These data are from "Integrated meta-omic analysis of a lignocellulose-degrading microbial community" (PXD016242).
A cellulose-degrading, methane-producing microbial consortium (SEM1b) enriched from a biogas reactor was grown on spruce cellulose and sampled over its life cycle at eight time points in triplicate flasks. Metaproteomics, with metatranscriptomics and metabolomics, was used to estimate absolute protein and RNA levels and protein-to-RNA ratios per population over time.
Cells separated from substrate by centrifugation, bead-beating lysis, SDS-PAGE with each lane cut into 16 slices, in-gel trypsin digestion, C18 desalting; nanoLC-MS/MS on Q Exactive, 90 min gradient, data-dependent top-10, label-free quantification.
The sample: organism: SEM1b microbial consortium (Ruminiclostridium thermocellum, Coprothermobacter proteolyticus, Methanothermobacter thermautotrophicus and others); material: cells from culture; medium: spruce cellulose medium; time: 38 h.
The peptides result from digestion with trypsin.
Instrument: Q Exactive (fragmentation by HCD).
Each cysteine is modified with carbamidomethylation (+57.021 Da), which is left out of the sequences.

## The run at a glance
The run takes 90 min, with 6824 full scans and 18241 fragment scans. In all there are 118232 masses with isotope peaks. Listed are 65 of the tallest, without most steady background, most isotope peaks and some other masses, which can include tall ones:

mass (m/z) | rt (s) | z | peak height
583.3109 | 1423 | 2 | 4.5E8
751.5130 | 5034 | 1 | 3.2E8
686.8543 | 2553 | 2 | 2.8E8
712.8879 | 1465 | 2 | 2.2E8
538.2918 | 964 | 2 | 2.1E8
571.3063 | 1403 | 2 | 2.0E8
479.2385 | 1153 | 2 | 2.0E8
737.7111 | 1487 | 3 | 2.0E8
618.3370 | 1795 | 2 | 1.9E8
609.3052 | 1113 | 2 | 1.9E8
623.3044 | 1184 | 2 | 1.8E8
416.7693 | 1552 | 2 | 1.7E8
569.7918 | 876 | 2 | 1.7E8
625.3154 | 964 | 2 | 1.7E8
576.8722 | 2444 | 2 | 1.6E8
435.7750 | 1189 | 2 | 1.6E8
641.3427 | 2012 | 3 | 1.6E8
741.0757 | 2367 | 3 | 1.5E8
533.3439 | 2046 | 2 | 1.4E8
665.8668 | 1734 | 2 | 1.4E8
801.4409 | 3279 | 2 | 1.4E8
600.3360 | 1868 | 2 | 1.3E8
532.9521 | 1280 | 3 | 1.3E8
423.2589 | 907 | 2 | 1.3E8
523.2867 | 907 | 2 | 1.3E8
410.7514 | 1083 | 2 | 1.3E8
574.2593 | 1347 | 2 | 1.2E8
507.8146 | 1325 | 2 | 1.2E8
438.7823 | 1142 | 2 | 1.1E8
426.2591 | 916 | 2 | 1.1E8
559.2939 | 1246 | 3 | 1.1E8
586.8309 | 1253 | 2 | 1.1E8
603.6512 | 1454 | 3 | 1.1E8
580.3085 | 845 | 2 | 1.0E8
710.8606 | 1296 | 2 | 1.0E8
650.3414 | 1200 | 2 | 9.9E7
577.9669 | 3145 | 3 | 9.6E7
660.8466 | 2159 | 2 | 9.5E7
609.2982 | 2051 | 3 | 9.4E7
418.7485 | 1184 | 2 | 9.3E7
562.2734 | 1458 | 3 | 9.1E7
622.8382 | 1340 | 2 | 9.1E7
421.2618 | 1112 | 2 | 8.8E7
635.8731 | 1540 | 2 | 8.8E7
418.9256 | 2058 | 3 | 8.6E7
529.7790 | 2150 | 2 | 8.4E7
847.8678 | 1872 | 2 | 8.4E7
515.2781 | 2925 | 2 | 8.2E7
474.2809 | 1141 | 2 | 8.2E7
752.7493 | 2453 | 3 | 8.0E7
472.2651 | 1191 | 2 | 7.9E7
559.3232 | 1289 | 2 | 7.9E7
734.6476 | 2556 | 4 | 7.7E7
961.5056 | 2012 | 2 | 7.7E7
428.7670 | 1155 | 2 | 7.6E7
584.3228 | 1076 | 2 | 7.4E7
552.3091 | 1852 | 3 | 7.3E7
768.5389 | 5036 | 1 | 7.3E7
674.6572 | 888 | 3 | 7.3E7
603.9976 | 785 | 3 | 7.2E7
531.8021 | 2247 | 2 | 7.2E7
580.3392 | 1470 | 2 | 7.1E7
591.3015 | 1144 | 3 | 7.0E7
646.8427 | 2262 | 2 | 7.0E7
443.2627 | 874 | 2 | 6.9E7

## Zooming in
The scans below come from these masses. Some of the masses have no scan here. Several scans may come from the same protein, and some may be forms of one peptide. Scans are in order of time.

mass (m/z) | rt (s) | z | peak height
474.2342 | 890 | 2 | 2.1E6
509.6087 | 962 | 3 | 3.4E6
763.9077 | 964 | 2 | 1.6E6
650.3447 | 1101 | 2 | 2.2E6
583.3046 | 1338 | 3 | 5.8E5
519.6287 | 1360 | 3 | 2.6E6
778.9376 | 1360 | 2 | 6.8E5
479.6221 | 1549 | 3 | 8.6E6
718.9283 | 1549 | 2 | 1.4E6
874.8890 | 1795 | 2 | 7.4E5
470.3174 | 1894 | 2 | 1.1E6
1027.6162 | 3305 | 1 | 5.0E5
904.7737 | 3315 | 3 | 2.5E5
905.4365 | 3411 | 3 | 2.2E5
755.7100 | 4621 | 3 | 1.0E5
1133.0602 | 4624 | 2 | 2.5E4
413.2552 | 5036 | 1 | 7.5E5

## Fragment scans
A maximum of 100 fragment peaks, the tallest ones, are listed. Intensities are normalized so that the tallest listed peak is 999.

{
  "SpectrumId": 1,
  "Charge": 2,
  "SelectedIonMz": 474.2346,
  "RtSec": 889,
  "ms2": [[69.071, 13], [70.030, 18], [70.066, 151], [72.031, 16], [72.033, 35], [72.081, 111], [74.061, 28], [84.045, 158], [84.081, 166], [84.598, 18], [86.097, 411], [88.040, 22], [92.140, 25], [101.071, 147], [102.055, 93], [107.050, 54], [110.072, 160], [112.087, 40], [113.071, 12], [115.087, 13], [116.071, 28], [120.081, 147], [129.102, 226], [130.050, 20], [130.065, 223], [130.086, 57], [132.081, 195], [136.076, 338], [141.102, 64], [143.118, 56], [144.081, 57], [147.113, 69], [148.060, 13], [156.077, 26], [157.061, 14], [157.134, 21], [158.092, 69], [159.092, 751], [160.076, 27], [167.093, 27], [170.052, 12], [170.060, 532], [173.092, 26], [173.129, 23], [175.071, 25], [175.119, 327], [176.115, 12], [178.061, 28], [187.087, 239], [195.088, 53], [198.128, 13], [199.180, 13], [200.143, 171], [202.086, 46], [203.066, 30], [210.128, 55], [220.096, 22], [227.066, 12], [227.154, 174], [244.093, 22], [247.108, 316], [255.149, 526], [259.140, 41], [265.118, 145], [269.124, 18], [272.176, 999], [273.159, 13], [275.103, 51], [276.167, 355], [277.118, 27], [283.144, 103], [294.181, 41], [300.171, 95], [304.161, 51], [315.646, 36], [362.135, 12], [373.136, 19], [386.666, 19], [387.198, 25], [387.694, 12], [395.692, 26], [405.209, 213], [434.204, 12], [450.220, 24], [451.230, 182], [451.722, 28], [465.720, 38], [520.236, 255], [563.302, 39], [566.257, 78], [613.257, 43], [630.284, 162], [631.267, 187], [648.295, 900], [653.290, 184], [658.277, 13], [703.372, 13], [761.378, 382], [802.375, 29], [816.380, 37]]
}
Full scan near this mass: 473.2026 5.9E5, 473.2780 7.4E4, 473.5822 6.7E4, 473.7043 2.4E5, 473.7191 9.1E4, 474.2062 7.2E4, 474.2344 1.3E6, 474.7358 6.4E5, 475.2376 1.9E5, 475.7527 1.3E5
Assigned peaks:
| m/z | ion |
|---|---|
| 175.119 | y1 +R |
| 276.167 | y2 +T |
| 405.209 | y3 +E |
| 520.236 | y4 +D |
| 648.295 | y5 +Q |
| 761.378 | y6 +I |
| 300.171 | b2 +WI |
| 158.092 | y1-NH3 |
| 259.140 | y2-NH3 |
| 387.198 | y3-H2O |
| 630.284 | y5-H2O |
| 631.267 | y5-NH3 |
| 315.646 | y5-H2O++ |
| 272.176 | a2 |
| 465.720 | precursor-NH3++ |
| 244.093 | internal QD |
| 373.136 | internal QDE |
| 74.061 | imm(T) |
| 84.045 | imm(E-H2O) |
| 86.097 | imm(L/I) |
| 88.040 | imm(D) |
| 101.071 | imm(Q) |
| 102.055 | imm(E) |
| 112.087 | imm(R-NH3) |
| 159.092 | imm(W) |
Peptide: WIQDETR
Estimated confidence: 99%

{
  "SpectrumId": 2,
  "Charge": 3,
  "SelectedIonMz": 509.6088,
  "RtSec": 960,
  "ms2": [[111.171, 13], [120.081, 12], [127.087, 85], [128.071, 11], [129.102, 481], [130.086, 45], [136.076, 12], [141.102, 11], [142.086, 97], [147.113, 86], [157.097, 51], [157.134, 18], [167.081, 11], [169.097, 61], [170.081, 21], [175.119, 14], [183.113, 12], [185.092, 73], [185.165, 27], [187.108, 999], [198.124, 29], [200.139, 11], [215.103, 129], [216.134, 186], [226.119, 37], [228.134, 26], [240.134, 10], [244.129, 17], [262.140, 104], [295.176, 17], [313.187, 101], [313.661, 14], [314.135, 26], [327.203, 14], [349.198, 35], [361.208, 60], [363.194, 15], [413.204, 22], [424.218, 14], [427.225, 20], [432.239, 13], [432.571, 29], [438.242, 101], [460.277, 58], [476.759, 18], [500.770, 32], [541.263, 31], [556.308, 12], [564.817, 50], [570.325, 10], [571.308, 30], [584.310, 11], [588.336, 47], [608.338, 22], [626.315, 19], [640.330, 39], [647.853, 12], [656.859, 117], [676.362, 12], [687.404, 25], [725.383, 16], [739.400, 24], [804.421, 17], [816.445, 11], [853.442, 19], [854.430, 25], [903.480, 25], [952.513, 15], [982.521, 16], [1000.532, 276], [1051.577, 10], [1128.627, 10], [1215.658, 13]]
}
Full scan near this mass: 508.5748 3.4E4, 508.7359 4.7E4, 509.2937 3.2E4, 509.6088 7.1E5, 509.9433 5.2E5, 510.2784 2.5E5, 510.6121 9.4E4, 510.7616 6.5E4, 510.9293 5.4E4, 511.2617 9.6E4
Assigned peaks:
| m/z | ion |
|---|---|
| 147.113 | y1 +K |
| 262.140 | y2 +D |
| 361.208 | y3 +V |
| 460.277 | y4 +V |
| 588.336 | y5 +Q |
| 687.404 | y6 +V |
| 816.445 | y7 +E |
| 903.480 | y8 +S |
| 1000.532 | y9 +P |
| 500.770 | y9++ |
| 1128.627 | y10 +K |
| 564.817 | y10++ |
| 1215.658 | y11 +S |
| 608.338 | y11++ |
| 656.859 | y12++ +P |
| 438.242 | y12+++ |
| 215.103 | b2 +DV |
| 129.102 | y1-H2O |
| 130.086 | y1-NH3 |
| 244.129 | y2-H2O |
| 570.325 | y5-H2O |
| 571.308 | y5-NH3 |
| 982.521 | y9-H2O |
| 556.308 | y10-NH3++ |
| 647.853 | y12-H2O++ |
| 187.108 | a2 |
| 157.097 | internal PS-CO |
| 167.081 | internal PS-H2O |
| 185.092 | internal PS |
| 198.124 | internal SK-H2O |
| 200.139 | internal VQ-CO |
| 216.134 | internal SK |
| 228.134 | internal VQ |
| 295.176 | internal PSK-H2O |
| 313.187 | internal PSK |
| 314.135 | internal PSE |
| 327.203 | internal VQV |
| 413.204 | internal PSEV |
| 541.263 | internal PSEVQ |
| 626.315 | internal PSKPSE |
| 640.330 | internal PSEVQV |
Peptide: DVPSKPSEVQVVDK
Estimated confidence: 99%

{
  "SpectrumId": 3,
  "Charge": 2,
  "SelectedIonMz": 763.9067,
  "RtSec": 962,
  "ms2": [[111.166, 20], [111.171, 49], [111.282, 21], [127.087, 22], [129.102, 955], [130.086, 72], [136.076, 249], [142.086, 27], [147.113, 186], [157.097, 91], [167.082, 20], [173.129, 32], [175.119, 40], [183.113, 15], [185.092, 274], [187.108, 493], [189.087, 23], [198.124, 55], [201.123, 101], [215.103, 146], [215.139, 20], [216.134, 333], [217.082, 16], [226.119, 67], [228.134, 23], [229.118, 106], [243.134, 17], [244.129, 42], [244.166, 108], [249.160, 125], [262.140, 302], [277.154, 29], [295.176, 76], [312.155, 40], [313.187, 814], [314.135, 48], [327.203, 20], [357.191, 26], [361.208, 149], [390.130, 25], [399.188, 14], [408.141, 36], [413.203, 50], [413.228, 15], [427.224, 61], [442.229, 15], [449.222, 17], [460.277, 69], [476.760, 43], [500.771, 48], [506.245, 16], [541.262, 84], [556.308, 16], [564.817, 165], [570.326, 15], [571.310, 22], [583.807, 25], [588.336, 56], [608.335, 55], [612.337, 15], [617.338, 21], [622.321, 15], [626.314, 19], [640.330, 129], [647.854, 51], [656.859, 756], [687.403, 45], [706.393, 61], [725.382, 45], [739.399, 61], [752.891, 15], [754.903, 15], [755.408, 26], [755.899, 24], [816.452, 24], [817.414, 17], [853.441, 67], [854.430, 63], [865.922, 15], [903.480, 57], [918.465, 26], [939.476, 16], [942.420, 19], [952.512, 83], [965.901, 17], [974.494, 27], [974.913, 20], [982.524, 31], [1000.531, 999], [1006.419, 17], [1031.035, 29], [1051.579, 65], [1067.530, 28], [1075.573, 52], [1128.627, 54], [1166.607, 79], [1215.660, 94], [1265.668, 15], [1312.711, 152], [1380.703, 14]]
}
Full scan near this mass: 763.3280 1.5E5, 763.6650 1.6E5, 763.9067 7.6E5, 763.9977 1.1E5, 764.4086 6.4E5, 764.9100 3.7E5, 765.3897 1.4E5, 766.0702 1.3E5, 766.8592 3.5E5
The same neutral mass as scan 2, in a different charge state and at about the same time. Shared peaks include that scan's y8, y9, y9++, y10, y10++, y11, y11++ and y12++.
Assigned peaks:
| m/z | ion |
|---|---|
| 147.113 | y1 +K |
| 262.140 | y2 +D |
| 361.208 | y3 +V |
| 460.277 | y4 +V |
| 588.336 | y5 +Q |
| 687.403 | y6 +V |
| 816.452 | y7 +E |
| 903.480 | y8 +S |
| 1000.531 | y9 +P |
| 500.771 | y9++ |
| 1128.627 | y10 +K |
| 564.817 | y10++ |
| 1215.660 | y11 +S |
| 608.335 | y11++ |
| 1312.711 | y12 +P |
| 656.859 | y12++ |
| 706.393 | y13++ +V |
| 215.103 | b2 +DV |
| 312.155 | b3 +P |
| 399.188 | b4 +S |
| 939.476 | b9 |
| 1067.530 | b10 +Q |
| 1166.607 | b11 +V |
| 583.807 | b11++ |
| 1265.668 | b12 +V |
| 1380.703 | b13 +D |
| 129.102 | y1-H2O |
| 130.086 | y1-NH3 |
| 244.129 | y2-H2O |
| 570.326 | y5-H2O |
| 571.310 | y5-NH3 |
| 982.524 | y9-H2O |
| 556.308 | y10-NH3++ |
| 647.854 | y12-H2O++ |
| 187.108 | a2 |
| 754.903 | precursor-H2O++ |
| 157.097 | internal PS-CO |
| 167.082 | internal PS-H2O |
| 185.092 | internal PS |
| 189.087 | internal SE-CO |
| 198.124 | internal SK-H2O |
| 201.123 | internal EV-CO |
| 216.134 | internal SK |
| 217.082 | internal SE |
| 228.134 | internal VQ |
| 229.118 | internal EV |
| 295.176 | internal PSK-H2O |
| 313.187 | internal PSK |
| 314.135 | internal PSE |
| 327.203 | internal VQV |
| 413.203 | internal PSEV |
| 442.229 | internal KPSE |
| 541.262 | internal PSEVQ |
| 626.314 | internal PSKPSE |
| 640.330 | internal PSEVQV |
| 755.408 | precursor-H2O++ 13C |
Peptide: DVPSKPSEVQVVDK
Estimated confidence: 99%

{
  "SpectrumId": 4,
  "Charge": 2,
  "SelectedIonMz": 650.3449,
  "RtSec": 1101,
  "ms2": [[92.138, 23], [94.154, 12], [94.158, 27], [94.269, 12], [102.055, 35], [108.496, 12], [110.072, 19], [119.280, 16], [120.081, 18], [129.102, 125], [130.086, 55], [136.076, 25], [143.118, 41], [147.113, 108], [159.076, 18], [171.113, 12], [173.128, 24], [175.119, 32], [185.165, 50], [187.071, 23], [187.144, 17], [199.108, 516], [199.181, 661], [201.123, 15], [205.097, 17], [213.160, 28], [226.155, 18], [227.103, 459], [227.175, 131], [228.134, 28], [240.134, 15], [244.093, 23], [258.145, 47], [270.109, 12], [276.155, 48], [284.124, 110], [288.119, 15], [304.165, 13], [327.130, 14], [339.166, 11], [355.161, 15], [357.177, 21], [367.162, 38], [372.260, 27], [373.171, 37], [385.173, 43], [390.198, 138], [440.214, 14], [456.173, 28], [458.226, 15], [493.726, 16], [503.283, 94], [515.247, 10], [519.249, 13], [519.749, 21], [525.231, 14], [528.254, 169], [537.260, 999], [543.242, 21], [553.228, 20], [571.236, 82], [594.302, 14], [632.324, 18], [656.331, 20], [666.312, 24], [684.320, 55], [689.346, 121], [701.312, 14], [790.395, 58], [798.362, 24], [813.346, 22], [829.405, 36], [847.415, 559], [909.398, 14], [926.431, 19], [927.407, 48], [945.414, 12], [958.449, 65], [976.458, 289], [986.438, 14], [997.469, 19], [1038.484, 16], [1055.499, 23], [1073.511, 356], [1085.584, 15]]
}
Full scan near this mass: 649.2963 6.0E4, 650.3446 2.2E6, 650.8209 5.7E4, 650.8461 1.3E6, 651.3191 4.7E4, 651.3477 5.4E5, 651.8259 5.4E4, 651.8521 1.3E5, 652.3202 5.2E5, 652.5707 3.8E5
Assigned peaks: no ion series assigned
Peptide: none found

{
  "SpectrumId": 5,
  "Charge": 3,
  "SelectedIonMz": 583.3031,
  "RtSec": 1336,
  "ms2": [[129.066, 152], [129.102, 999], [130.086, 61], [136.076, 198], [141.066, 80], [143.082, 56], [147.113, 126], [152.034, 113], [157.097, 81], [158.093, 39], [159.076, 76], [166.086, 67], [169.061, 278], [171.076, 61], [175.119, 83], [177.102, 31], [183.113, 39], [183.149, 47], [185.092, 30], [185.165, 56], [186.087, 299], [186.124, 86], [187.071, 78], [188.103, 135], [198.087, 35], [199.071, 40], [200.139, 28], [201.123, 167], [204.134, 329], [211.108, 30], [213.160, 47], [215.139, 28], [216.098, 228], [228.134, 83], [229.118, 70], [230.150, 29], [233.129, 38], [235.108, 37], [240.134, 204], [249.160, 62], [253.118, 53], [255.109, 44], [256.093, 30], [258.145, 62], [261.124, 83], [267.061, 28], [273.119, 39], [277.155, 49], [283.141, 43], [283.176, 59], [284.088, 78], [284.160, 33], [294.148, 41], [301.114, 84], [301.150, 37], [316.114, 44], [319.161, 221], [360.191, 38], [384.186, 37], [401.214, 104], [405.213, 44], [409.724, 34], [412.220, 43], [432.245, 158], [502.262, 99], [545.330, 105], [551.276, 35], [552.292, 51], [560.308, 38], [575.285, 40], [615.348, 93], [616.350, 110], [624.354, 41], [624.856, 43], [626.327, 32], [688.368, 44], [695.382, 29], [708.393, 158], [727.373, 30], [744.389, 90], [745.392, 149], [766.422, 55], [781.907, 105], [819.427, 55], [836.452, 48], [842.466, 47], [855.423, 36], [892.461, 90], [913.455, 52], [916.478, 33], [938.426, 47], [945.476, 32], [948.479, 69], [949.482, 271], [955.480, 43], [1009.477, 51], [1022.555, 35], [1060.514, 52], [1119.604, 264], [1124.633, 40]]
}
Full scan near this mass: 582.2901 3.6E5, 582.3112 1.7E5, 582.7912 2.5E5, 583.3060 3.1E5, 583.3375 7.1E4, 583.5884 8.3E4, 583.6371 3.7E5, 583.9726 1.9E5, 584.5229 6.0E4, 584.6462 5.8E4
Assigned peaks:
| m/z | ion |
|---|---|
| 147.113 | y1 +K |
| 204.134 | y2 +G |
| 319.161 | y3 +D |
| 432.245 | y4 +I |
| 545.330 | y5 +I |
| 708.393 | y6 +Y |
| 836.452 | y7 +Q |
| 1022.555 | y9 +SV |
| 1119.604 | y10 +P |
| 560.308 | y10++ |
| 624.354 | y11++ +K |
| 781.907 | y14++ +DAE |
| 186.087 | b2 +GQ |
| 301.114 | b3 +D |
| 129.102 | y1-H2O |
| 130.086 | y1-NH3 |
| 186.124 | y2-H2O |
| 301.150 | y3-H2O |
| 819.427 | y7-NH3 |
| 409.724 | y7-H2O++ |
| 615.348 | y11-H2O++ |
| 169.061 | b2-NH3 |
| 284.088 | b3-NH3 |
| 158.093 | a2 |
| 273.119 | a3 |
| 284.160 | internal PSV |
| 316.114 | internal DAE |
| 405.213 | internal QYI |
| 412.220 | internal PSVQ |
| 575.285 | internal PSVQY |
| 688.368 | internal PSVQYI |
| 136.076 | imm(Y) |
| 624.856 | y11++ 13C |
Peptide: GQDAEKPSVQYIIDGK
Estimated confidence: 99%

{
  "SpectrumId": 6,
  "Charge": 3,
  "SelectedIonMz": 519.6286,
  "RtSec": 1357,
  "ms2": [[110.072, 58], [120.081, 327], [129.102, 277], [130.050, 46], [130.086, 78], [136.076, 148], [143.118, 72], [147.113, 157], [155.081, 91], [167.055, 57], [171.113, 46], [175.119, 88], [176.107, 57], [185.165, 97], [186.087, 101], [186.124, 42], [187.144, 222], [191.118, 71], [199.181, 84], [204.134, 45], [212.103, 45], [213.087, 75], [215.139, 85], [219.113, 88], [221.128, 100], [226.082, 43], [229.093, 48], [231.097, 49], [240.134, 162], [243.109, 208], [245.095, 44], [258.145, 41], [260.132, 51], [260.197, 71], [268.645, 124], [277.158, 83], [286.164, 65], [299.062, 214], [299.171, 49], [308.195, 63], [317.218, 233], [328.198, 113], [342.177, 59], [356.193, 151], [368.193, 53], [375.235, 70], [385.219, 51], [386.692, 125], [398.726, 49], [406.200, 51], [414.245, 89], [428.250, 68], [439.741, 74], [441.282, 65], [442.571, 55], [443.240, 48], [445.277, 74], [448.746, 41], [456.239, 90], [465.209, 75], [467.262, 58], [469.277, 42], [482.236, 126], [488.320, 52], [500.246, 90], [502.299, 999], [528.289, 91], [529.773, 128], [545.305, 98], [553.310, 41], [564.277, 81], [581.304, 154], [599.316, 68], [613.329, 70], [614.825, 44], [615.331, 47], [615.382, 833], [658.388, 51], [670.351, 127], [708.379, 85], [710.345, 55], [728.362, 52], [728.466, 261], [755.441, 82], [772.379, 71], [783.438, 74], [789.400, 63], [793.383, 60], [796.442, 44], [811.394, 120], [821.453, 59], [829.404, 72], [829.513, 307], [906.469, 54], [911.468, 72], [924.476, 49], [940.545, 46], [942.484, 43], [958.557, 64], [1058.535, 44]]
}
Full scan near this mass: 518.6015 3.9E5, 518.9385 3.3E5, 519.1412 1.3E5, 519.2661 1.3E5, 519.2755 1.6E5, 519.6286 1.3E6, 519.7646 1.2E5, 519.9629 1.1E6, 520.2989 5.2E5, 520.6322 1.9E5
Assigned peaks:
| m/z | ion |
|---|---|
| 147.113 | y1 +K |
| 260.197 | y2 +I |
| 317.218 | y3 +G |
| 445.277 | y4 +Q |
| 502.299 | y5 +G |
| 615.382 | y6 +I |
| 308.195 | y6++ |
| 728.466 | y7 +L |
| 829.513 | y8 +T |
| 958.557 | y9 +E |
| 258.145 | b2 +EK |
| 500.246 | b4 +QN |
| 599.316 | b5 +V |
| 728.362 | b6 +E |
| 829.404 | b7 +T |
| 942.484 | b8 +L |
| 528.289 | b9++ +I |
| 129.102 | y1-H2O |
| 130.086 | y1-NH3 |
| 428.250 | y4-NH3 |
| 940.545 | y9-H2O |
| 240.134 | b2-H2O |
| 368.193 | b3-H2O |
| 482.236 | b4-H2O |
| 581.304 | b5-H2O |
| 710.345 | b6-H2O |
| 811.394 | b7-H2O |
| 406.200 | b7-H2O++ |
| 924.476 | b8-H2O |
| 143.118 | internal IG-CO |
| 171.113 | internal IG |
| 186.087 | internal GQ |
| 187.144 | internal TL-CO |
| 213.087 | internal ET-H2O |
| 215.139 | internal TL |
| 231.097 | internal ET |
| 243.109 | internal QN |
| 299.171 | internal IGQ |
| 342.177 | internal QNV |
| 356.193 | internal IGQG |
Peptide: EKQNVETLIGQGIK
Estimated confidence: 99%

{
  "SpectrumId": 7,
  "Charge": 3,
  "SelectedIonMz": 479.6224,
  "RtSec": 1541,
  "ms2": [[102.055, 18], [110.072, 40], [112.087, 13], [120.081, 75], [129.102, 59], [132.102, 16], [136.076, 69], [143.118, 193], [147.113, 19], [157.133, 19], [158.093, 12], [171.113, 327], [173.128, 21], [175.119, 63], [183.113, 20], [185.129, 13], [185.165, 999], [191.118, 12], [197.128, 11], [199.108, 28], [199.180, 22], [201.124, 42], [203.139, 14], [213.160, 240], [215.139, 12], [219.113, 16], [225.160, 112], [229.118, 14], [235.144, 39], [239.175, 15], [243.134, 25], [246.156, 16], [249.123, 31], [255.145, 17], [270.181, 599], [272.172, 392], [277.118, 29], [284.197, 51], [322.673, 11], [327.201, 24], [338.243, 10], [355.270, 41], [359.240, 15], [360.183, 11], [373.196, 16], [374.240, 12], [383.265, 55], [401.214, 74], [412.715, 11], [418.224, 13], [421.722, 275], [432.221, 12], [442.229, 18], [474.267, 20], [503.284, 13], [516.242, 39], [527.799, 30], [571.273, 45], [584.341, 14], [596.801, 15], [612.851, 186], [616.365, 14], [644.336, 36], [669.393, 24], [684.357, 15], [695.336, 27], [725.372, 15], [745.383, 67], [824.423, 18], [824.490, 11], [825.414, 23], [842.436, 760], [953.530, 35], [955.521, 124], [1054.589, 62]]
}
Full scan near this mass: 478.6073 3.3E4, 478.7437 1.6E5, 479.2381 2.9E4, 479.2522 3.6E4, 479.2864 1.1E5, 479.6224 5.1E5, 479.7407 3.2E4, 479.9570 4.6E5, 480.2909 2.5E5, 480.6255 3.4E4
Assigned peaks:
| m/z | ion |
|---|---|
| 175.119 | y1 +R |
| 272.172 | y2 +P |
| 401.214 | y3 +E |
| 516.242 | y4 +D |
| 644.336 | y5 +K |
| 322.673 | y5++ |
| 745.383 | y6 +T |
| 373.196 | y6++ |
| 842.436 | y7 +P |
| 421.722 | y7++ |
| 955.521 | y8 +L |
| 1054.589 | y9 +V |
| 527.799 | y9++ |
| 584.341 | y10++ +I |
| 612.851 | y11++ +G |
| 669.393 | y12++ +I |
| 213.160 | b2 +VI |
| 270.181 | b3 +G |
| 383.265 | b4 +I |
| 158.093 | y1-NH3 |
| 255.145 | y2-NH3 |
| 824.423 | y7-H2O |
| 825.414 | y7-NH3 |
| 412.715 | y7-H2O++ |
| 185.165 | a2 |
| 355.270 | a4 |
| 143.118 | internal IG-CO |
| 171.113 | internal IG |
| 199.108 | internal PT |
| 284.197 | internal IGI |
| 327.201 | internal PTK |
| 442.229 | internal PTKD |
| 571.273 | internal PTKDE |
| 102.055 | imm(E) |
| 112.087 | imm(R-NH3) |
Peptide: VIGIVLPTKDEPR
Estimated confidence: 99%

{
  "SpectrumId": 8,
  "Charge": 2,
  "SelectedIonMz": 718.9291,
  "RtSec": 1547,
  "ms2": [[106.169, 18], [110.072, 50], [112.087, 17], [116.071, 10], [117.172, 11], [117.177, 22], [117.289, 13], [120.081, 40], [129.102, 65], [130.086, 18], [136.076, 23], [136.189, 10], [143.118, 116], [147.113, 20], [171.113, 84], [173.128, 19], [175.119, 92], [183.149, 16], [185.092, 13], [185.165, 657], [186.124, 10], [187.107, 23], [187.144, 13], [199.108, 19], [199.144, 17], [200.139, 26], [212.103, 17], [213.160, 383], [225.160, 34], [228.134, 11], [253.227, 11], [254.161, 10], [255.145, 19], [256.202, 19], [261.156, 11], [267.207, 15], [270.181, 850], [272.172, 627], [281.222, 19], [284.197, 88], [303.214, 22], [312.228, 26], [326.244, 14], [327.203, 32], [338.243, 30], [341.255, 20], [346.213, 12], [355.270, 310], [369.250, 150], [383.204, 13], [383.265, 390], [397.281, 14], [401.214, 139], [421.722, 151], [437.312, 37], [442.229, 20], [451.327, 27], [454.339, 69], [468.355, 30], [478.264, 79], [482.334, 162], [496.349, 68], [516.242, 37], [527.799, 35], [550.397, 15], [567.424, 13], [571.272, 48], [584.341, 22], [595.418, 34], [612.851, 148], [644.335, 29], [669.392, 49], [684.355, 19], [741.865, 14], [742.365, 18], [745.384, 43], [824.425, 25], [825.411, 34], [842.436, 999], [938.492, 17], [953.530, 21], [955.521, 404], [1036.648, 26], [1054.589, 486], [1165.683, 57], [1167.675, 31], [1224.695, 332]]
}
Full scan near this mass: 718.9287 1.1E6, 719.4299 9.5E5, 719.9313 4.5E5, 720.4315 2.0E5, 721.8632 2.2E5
Same neutral mass as scan 7, at another charge and at about the same time. Shared peaks include scan 7's y7, y7++, y8, y9, y9++, y10++, y11++ and y12++.
Assigned peaks:
| m/z | ion |
|---|---|
| 175.119 | y1 +R |
| 272.172 | y2 +P |
| 401.214 | y3 +E |
| 516.242 | y4 +D |
| 644.335 | y5 +K |
| 745.384 | y6 +T |
| 842.436 | y7 +P |
| 421.722 | y7++ |
| 955.521 | y8 +L |
| 478.264 | y8++ |
| 1054.589 | y9 +V |
| 527.799 | y9++ |
| 1167.675 | y10 +I |
| 584.341 | y10++ |
| 1224.695 | y11 +G |
| 612.851 | y11++ |
| 669.392 | y12++ +I |
| 213.160 | b2 +VI |
| 270.181 | b3 +G |
| 383.265 | b4 +I |
| 482.334 | b5 +V |
| 595.418 | b6 +L |
| 1036.648 | b10 |
| 1165.683 | b11 +E |
| 254.161 | y2-H2O |
| 255.145 | y2-NH3 |
| 383.204 | y3-H2O |
| 824.425 | y7-H2O |
| 825.411 | y7-NH3 |
| 938.492 | y8-NH3 |
| 185.165 | a2 |
| 355.270 | a4 |
| 454.339 | a5 |
| 567.424 | a6 |
| 143.118 | internal IG-CO |
| 171.113 | internal IG |
| 199.108 | internal PT |
| 284.197 | internal IGI |
| 326.244 | internal IVL |
| 327.203 | internal PTK |
| 442.229 | internal PTKD |
| 571.272 | internal PTKDE |
| 112.087 | imm(R-NH3) |
Peptide: VIGIVLPTKDEPR
Estimated confidence: 99%

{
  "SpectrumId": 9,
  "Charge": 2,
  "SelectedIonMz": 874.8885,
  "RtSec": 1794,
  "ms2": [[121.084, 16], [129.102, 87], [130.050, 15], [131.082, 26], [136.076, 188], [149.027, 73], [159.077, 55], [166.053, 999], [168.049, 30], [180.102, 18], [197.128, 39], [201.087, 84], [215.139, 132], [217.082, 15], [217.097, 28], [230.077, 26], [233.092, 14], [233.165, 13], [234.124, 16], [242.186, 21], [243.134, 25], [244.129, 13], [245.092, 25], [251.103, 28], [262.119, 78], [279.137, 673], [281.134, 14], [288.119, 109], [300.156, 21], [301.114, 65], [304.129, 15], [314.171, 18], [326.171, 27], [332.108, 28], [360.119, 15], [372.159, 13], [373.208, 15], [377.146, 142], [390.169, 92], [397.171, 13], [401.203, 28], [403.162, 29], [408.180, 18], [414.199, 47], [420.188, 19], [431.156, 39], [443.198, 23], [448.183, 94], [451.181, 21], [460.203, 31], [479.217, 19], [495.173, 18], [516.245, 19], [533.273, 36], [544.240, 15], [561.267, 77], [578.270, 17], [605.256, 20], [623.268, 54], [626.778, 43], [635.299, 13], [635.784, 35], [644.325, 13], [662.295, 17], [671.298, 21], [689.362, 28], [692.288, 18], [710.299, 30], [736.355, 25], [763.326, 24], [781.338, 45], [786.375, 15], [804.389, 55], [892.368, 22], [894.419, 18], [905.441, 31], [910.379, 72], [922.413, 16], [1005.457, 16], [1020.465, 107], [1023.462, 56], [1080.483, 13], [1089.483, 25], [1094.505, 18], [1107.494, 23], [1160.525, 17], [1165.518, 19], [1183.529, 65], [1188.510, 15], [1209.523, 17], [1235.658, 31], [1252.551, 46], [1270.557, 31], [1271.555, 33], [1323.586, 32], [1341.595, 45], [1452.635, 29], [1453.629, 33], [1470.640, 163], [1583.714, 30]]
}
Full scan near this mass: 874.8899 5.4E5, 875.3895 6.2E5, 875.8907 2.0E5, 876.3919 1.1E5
Assigned peaks:
| m/z | ion |
|---|---|
| 166.053 | y1 +M[+15.9949] |
| 279.137 | y2 +I |
| 408.180 | y3 +E |
| 479.217 | y4 +A |
| 1188.510 | y10 |
| 262.119 | b2 +FN |
| 377.146 | b3 +D |
| 448.183 | b4 +A |
| 561.267 | b5 +L |
| 689.362 | b6 +K |
| 804.389 | b7 +D |
| 905.441 | b8 +T |
| 1020.465 | b9 +D |
| 1183.529 | b10 +Y |
| 1270.557 | b11 +S |
| 635.784 | b11++ |
| 1341.595 | b12 +A |
| 671.298 | b12++ |
| 1470.640 | b13 +E |
| 1583.714 | b14 +I |
| 215.139 | y2-CH4SO |
| 390.169 | y3-H2O |
| 245.092 | b2-NH3 |
| 360.119 | b3-NH3 |
| 431.156 | b4-NH3 |
| 544.240 | b5-NH3 |
| 786.375 | b7-H2O |
| 1165.518 | b10-H2O |
| 1252.551 | b11-H2O |
| 626.778 | b11-H2O++ |
| 1323.586 | b12-H2O |
| 662.295 | b12-H2O++ |
| 1452.635 | b13-H2O |
| 234.124 | a2 |
| 420.188 | a4 |
| 533.273 | a5 |
| 131.082 | internal SA-CO |
| 159.077 | internal SA |
| 201.087 | internal AE |
| 217.082 | internal DT |
| 230.077 | internal ND |
| 233.092 | internal YS-H2O |
| 242.186 | internal LK |
| 243.134 | internal EI |
| 244.129 | internal KD |
| 251.103 | internal YS |
| 288.119 | internal SAE |
| 300.156 | internal DAL |
| 301.114 | internal NDA |
| 314.171 | internal AEI |
| 332.108 | internal DTD |
| 401.203 | internal SAEI |
| 414.199 | internal NDAL |
| 451.181 | internal YSAE |
| 460.203 | internal KDTD |
| 495.173 | internal DTDY |
| 136.076 | imm(Y) |
| 1271.555 | b11 13C |
| 1453.629 | b13-H2O 13C |
Peptide: FNDALKDTDYSAEIM[+15.9949]
Estimated confidence: 99%

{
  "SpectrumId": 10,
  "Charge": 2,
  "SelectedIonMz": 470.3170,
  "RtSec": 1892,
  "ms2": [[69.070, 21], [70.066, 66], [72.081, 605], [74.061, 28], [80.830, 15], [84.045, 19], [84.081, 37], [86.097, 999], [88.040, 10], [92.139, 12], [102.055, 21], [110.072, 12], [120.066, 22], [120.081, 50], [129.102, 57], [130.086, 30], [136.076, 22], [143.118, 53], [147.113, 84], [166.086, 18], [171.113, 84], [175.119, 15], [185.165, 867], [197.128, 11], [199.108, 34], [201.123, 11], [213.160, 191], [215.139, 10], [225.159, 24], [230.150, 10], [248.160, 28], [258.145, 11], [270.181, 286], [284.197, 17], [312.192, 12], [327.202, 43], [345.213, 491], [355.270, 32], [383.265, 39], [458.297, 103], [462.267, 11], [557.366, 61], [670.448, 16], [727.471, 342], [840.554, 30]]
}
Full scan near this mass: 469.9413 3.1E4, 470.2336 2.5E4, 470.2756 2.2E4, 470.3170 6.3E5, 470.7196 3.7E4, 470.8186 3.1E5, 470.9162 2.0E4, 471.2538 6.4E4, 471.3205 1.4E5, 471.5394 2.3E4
Against scan 8, this peptide measures about 497.22 Da lighter. Shared peaks include that scan's b2, b3 and b4. Moved by the same mass: scan 8's y5 to 147.113 (y1 here), y6 to 248.160 (y2 here), y7 to 345.213 (y3 here), y8 to 458.297 (y4 here), y9 to 557.366 (y5 here).
Assigned peaks:
| m/z | ion |
|---|---|
| 147.113 | y1 +K |
| 248.160 | y2 +T |
| 345.213 | y3 +P |
| 458.297 | y4 +L |
| 557.366 | y5 +V |
| 670.448 | y6 +I |
| 727.471 | y7 +G |
| 840.554 | y8 +I |
| 213.160 | b2 +VI |
| 270.181 | b3 +G |
| 383.265 | b4 +I |
| 129.102 | y1-H2O |
| 130.086 | y1-NH3 |
| 230.150 | y2-H2O |
| 327.202 | y3-H2O |
| 185.165 | a2 |
| 355.270 | a4 |
| 143.118 | internal IG-CO |
| 171.113 | internal IG |
| 199.108 | internal PT |
| 284.197 | internal IGI |
| 312.192 | internal LPT |
| 70.066 | imm(P) |
| 72.081 | imm(V) |
| 74.061 | imm(T) |
| 84.081 | imm(K-NH3) |
| 86.097 | imm(L/I) |
Peptide: VIGIVLPTK
Estimated confidence: 99%

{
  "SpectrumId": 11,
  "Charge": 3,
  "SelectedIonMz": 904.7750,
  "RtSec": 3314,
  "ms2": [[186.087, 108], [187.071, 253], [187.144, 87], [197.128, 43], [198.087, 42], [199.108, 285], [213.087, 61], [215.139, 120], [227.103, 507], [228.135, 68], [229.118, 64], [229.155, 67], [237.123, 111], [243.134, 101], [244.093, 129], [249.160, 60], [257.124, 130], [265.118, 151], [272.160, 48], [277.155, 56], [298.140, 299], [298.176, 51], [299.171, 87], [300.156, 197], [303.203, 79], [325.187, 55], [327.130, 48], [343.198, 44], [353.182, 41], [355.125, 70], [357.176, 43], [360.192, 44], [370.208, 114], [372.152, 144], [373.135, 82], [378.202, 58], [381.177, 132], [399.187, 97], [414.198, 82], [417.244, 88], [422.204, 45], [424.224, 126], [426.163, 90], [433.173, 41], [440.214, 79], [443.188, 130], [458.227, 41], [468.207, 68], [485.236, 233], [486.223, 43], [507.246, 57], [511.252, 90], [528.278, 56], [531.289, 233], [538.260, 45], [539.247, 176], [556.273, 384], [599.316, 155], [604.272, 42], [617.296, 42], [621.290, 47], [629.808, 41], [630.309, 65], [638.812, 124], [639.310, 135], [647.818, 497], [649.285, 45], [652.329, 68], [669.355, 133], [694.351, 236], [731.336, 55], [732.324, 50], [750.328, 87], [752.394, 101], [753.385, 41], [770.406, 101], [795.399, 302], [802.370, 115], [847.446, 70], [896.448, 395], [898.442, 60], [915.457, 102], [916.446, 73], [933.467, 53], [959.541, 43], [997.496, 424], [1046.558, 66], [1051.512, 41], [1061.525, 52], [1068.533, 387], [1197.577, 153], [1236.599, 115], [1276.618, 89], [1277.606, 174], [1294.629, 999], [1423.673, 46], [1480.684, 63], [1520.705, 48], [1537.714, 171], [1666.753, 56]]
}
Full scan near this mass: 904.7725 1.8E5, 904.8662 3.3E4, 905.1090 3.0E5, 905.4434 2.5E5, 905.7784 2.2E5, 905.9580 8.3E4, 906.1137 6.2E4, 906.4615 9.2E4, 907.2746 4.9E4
Assigned peaks:
| m/z | ion |
|---|---|
| 303.203 | y3 +GVK |
| 417.244 | y4 +N |
| 531.289 | y5 +N |
| 694.351 | y6 +Y |
| 795.399 | y7 +T |
| 896.448 | y8 +T |
| 997.496 | y9 +T |
| 1068.533 | y10 +A |
| 1197.577 | y11 +E |
| 1294.629 | y12 +P |
| 647.818 | y12++ |
| 1423.673 | y13 +E |
| 1480.684 | y14 +G |
| 1537.714 | y15 +G |
| 1666.753 | y16 +E |
| 187.071 | b2 +DA |
| 300.156 | b3 +I |
| 414.198 | b4 +N |
| 485.236 | b5 +A |
| 556.273 | b6 +A |
| 669.355 | b7 +I |
| 770.406 | b8 +T |
| 933.467 | b9 +Y |
| 1046.558 | b10 +L |
| 229.155 | y2-NH3 |
| 440.214 | y8-NH3++ |
| 1051.512 | y10-NH3 |
| 1276.618 | y12-H2O |
| 1277.606 | y12-NH3 |
| 638.812 | y12-H2O++ |
| 639.310 | y12-NH3++ |
| 468.207 | b5-NH3 |
| 538.260 | b6-H2O |
| 539.247 | b6-NH3 |
| 652.329 | b7-NH3 |
| 752.394 | b8-H2O |
| 753.385 | b8-NH3 |
| 915.457 | b9-H2O |
| 916.446 | b9-NH3 |
| 272.160 | a3 |
| 528.278 | a6 |
| 186.087 | internal NA |
| 187.144 | internal IT-CO |
| 197.128 | internal IT-H2O |
| 199.108 | internal EP-CO |
| 215.139 | internal IT |
| 227.103 | internal EP |
| 228.135 | internal IN |
| 237.123 | internal TY-CO |
| 243.134 | internal LE |
| 244.093 | internal EGG |
| 249.160 | internal YL-CO |
| 257.124 | internal NAA |
| 265.118 | internal TY |
| 277.155 | internal YL |
| 298.140 | internal PEA |
| 299.171 | internal AIN |
| 357.176 | internal LEGG |
| 360.192 | internal ITY-H2O |
| 370.208 | internal AINA |
| 373.135 | internal EGGE |
| 378.202 | internal ITY |
| 399.187 | internal PEAT |
| 507.246 | internal TYLE |
Peptide: DAINAAITYLEGGEPEATTTYNNGVK
Estimated confidence: 99%

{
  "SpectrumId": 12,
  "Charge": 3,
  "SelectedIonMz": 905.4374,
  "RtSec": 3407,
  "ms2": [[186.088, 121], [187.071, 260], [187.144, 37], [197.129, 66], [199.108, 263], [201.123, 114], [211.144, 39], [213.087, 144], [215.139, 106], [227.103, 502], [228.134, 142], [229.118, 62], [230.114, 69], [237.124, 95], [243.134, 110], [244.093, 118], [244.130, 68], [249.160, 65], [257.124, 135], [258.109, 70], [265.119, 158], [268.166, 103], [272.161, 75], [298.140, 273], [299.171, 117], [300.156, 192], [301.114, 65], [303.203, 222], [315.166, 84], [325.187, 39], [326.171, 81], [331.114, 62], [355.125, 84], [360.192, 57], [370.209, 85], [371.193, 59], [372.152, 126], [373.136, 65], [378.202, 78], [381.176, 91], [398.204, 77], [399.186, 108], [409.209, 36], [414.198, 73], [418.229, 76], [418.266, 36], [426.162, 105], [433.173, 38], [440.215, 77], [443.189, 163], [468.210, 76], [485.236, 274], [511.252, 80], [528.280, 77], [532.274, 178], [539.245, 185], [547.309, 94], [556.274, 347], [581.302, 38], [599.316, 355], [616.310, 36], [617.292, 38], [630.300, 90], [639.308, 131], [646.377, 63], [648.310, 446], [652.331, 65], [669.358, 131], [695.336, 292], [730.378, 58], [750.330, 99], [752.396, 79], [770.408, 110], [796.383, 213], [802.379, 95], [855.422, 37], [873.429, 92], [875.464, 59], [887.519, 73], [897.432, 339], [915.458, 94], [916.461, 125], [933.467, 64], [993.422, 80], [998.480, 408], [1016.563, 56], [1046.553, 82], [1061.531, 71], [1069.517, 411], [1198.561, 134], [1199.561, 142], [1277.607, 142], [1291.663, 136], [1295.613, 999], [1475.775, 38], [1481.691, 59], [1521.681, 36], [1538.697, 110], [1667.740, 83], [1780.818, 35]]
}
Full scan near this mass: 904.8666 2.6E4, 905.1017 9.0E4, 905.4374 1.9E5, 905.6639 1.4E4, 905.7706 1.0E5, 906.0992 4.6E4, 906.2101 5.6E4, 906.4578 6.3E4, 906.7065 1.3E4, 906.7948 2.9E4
Assigned peaks:
| m/z | ion |
|---|---|
| 303.203 | y3 +GVK |
| 418.229 | y4 +N[+0.9840] |
| 532.274 | y5 +N |
| 695.336 | y6 +Y |
| 796.383 | y7 +T |
| 897.432 | y8 +T |
| 998.480 | y9 +T |
| 1069.517 | y10 +A |
| 1198.561 | y11 +E |
| 1295.613 | y12 +P |
| 648.310 | y12++ |
| 1538.697 | y15 +GGE |
| 1667.740 | y16 +E |
| 1780.818 | y17 +L |
| 187.071 | b2 +DA |
| 300.156 | b3 +I |
| 414.198 | b4 +N |
| 485.236 | b5 +A |
| 556.274 | b6 +A |
| 669.358 | b7 +I |
| 770.408 | b8 +T |
| 933.467 | b9 +Y |
| 1046.553 | b10 +L |
| 440.215 | y8-H2O++ |
| 1277.607 | y12-H2O |
| 639.308 | y12-H2O++ |
| 1521.681 | y15-NH3 |
| 468.210 | b5-NH3 |
| 539.245 | b6-NH3 |
| 652.331 | b7-NH3 |
| 752.396 | b8-H2O |
| 915.458 | b9-H2O |
| 272.161 | a3 |
| 528.280 | a6 |
| 186.088 | internal NA |
| 187.144 | internal IT-CO |
| 197.129 | internal IT-H2O |
| 199.108 | internal EP-CO |
| 215.139 | internal IT |
| 227.103 | internal EP |
| 228.134 | internal IN |
| 237.124 | internal TY-CO |
| 243.134 | internal LE |
| 244.093 | internal EGG |
| 257.124 | internal NAA |
| 265.119 | internal TY |
| 298.140 | internal PEA |
| 299.171 | internal AIN |
| 360.192 | internal ITY-H2O |
| 370.209 | internal AINA |
| 373.136 | internal EGGE |
| 378.202 | internal ITY |
| 399.186 | internal PEAT |
| 916.461 | b9-H2O 13C |
| 1199.561 | y11 13C |
Peptide: DAINAAITYLEGGEPEATTTYNN[+0.9840]GVK picked at isotope +1
Estimated confidence: 90%

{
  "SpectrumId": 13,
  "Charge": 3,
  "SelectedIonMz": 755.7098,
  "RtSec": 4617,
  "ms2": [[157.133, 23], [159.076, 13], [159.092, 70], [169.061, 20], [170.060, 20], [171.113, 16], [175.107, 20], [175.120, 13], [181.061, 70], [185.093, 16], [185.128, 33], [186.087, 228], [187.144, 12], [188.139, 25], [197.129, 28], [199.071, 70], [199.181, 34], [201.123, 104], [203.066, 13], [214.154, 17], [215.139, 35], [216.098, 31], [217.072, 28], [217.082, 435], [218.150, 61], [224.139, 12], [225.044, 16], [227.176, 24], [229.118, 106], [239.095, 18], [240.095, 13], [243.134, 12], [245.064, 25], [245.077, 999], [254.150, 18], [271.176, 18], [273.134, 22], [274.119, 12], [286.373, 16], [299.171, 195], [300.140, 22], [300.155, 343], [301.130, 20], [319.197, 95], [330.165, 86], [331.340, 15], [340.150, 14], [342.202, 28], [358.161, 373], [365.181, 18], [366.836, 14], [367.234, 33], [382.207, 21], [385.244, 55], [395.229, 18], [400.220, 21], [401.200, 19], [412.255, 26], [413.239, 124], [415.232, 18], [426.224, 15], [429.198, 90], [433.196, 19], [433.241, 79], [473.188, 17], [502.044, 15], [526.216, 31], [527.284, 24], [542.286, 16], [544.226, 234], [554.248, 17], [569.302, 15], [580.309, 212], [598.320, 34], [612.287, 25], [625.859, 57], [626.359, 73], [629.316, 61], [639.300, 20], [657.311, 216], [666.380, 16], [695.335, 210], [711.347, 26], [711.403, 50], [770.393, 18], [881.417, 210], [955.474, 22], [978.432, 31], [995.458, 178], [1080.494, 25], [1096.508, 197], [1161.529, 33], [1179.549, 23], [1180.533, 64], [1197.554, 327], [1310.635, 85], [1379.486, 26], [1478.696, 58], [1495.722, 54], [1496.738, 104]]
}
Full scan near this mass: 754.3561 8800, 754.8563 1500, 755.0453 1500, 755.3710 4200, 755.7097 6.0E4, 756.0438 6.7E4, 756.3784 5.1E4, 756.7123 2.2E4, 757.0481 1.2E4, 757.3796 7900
Assigned peaks:
| m/z | ion |
|---|---|
| 218.150 | y2 +AK |
| 319.197 | y3 +T |
| 433.241 | y4 +N |
| 580.309 | y5 +F |
| 695.335 | y6 +D |
| 881.417 | y7 +W |
| 995.458 | y8 +N |
| 1096.508 | y9 +T |
| 1197.554 | y10 +T |
| 1310.635 | y11 +I |
| 1495.722 | y13 +GQ |
| 245.077 | b2 +DE |
| 358.161 | b3 +I |
| 429.198 | b4 +A |
| 544.226 | b5 +D |
| 657.311 | b6 +I |
| 770.393 | b7 +I |
| 955.474 | b9 +GQ |
| 201.123 | y2-NH3 |
| 415.232 | y4-H2O |
| 978.432 | y8-NH3 |
| 1179.549 | y10-H2O |
| 1180.533 | y10-NH3 |
| 1478.696 | y13-NH3 |
| 340.150 | b3-H2O |
| 526.216 | b5-H2O |
| 639.300 | b6-H2O |
| 217.082 | a2 |
| 330.165 | a3 |
| 401.200 | a4 |
| 629.316 | a6 |
| 157.133 | internal IA-CO |
| 171.113 | internal IG |
| 185.128 | internal IA |
| 186.087 | internal GQ |
| 187.144 | internal IT-CO |
| 197.129 | internal IT-H2O |
| 199.181 | internal II-CO |
| 215.139 | internal IT |
| 216.098 | internal TN |
| 227.176 | internal II |
| 229.118 | internal DI |
| 243.134 | internal EI |
| 273.134 | internal NW-CO |
| 299.171 | internal IGQ |
| 300.155 | internal IAD |
| 301.130 | internal NW |
| 342.202 | internal DII |
| 400.220 | internal GQIT |
| 412.255 | internal IIGQ |
| 413.239 | internal IADI |
| 159.092 | imm(W) |
Peptide: DEIADIIGQITTNWDFNTAK
Estimated confidence: 99%

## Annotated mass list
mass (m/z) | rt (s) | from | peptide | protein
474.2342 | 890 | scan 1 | WIQDETR | rbsB
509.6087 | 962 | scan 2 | DVPSKPSEVQVVDK | rbsB
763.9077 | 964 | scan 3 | DVPSKPSEVQVVDK | rbsB
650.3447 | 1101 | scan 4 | unlabelled | -
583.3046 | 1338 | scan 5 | GQDAEKPSVQYIIDGK | rbsB
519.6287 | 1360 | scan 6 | EKQNVETLIGQGIK | rbsB
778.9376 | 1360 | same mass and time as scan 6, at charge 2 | EKQNVETLIGQGIK | rbsB
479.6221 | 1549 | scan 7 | VIGIVLPTKDEPR | rbsB
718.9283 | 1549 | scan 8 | VIGIVLPTKDEPR | rbsB
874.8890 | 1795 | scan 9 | FNDALKDTDYSAEIM[+15.9949] | rbsB
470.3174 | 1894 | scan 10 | VIGIVLPTK | rbsB
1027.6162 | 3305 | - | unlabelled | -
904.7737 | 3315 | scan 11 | DAINAAITYLEGGEPEATTTYNNGVK | rbsB
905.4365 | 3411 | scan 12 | DAINAAITYLEGGEPEATTTYNN[+0.9840]GVK picked at isotope +1 | rbsB
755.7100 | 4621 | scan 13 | DEIADIIGQITTNWDFNTAK | rbsB
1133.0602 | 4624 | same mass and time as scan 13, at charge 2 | DEIADIIGQITTNWDFNTAK | rbsB
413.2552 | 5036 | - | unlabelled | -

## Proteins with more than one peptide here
- Scans 1, 2, 3, 5, 6, 7, 8, 9, 10, 11, 12 and 13: 9 peptides of Periplasmic sugar-binding protein (rbsB, B5Y8T2, Coprothermobacter proteolyticus). These scans cover residues 34-68, 77-90, 211-230, 278-293 and 308-347 of its 370 residues.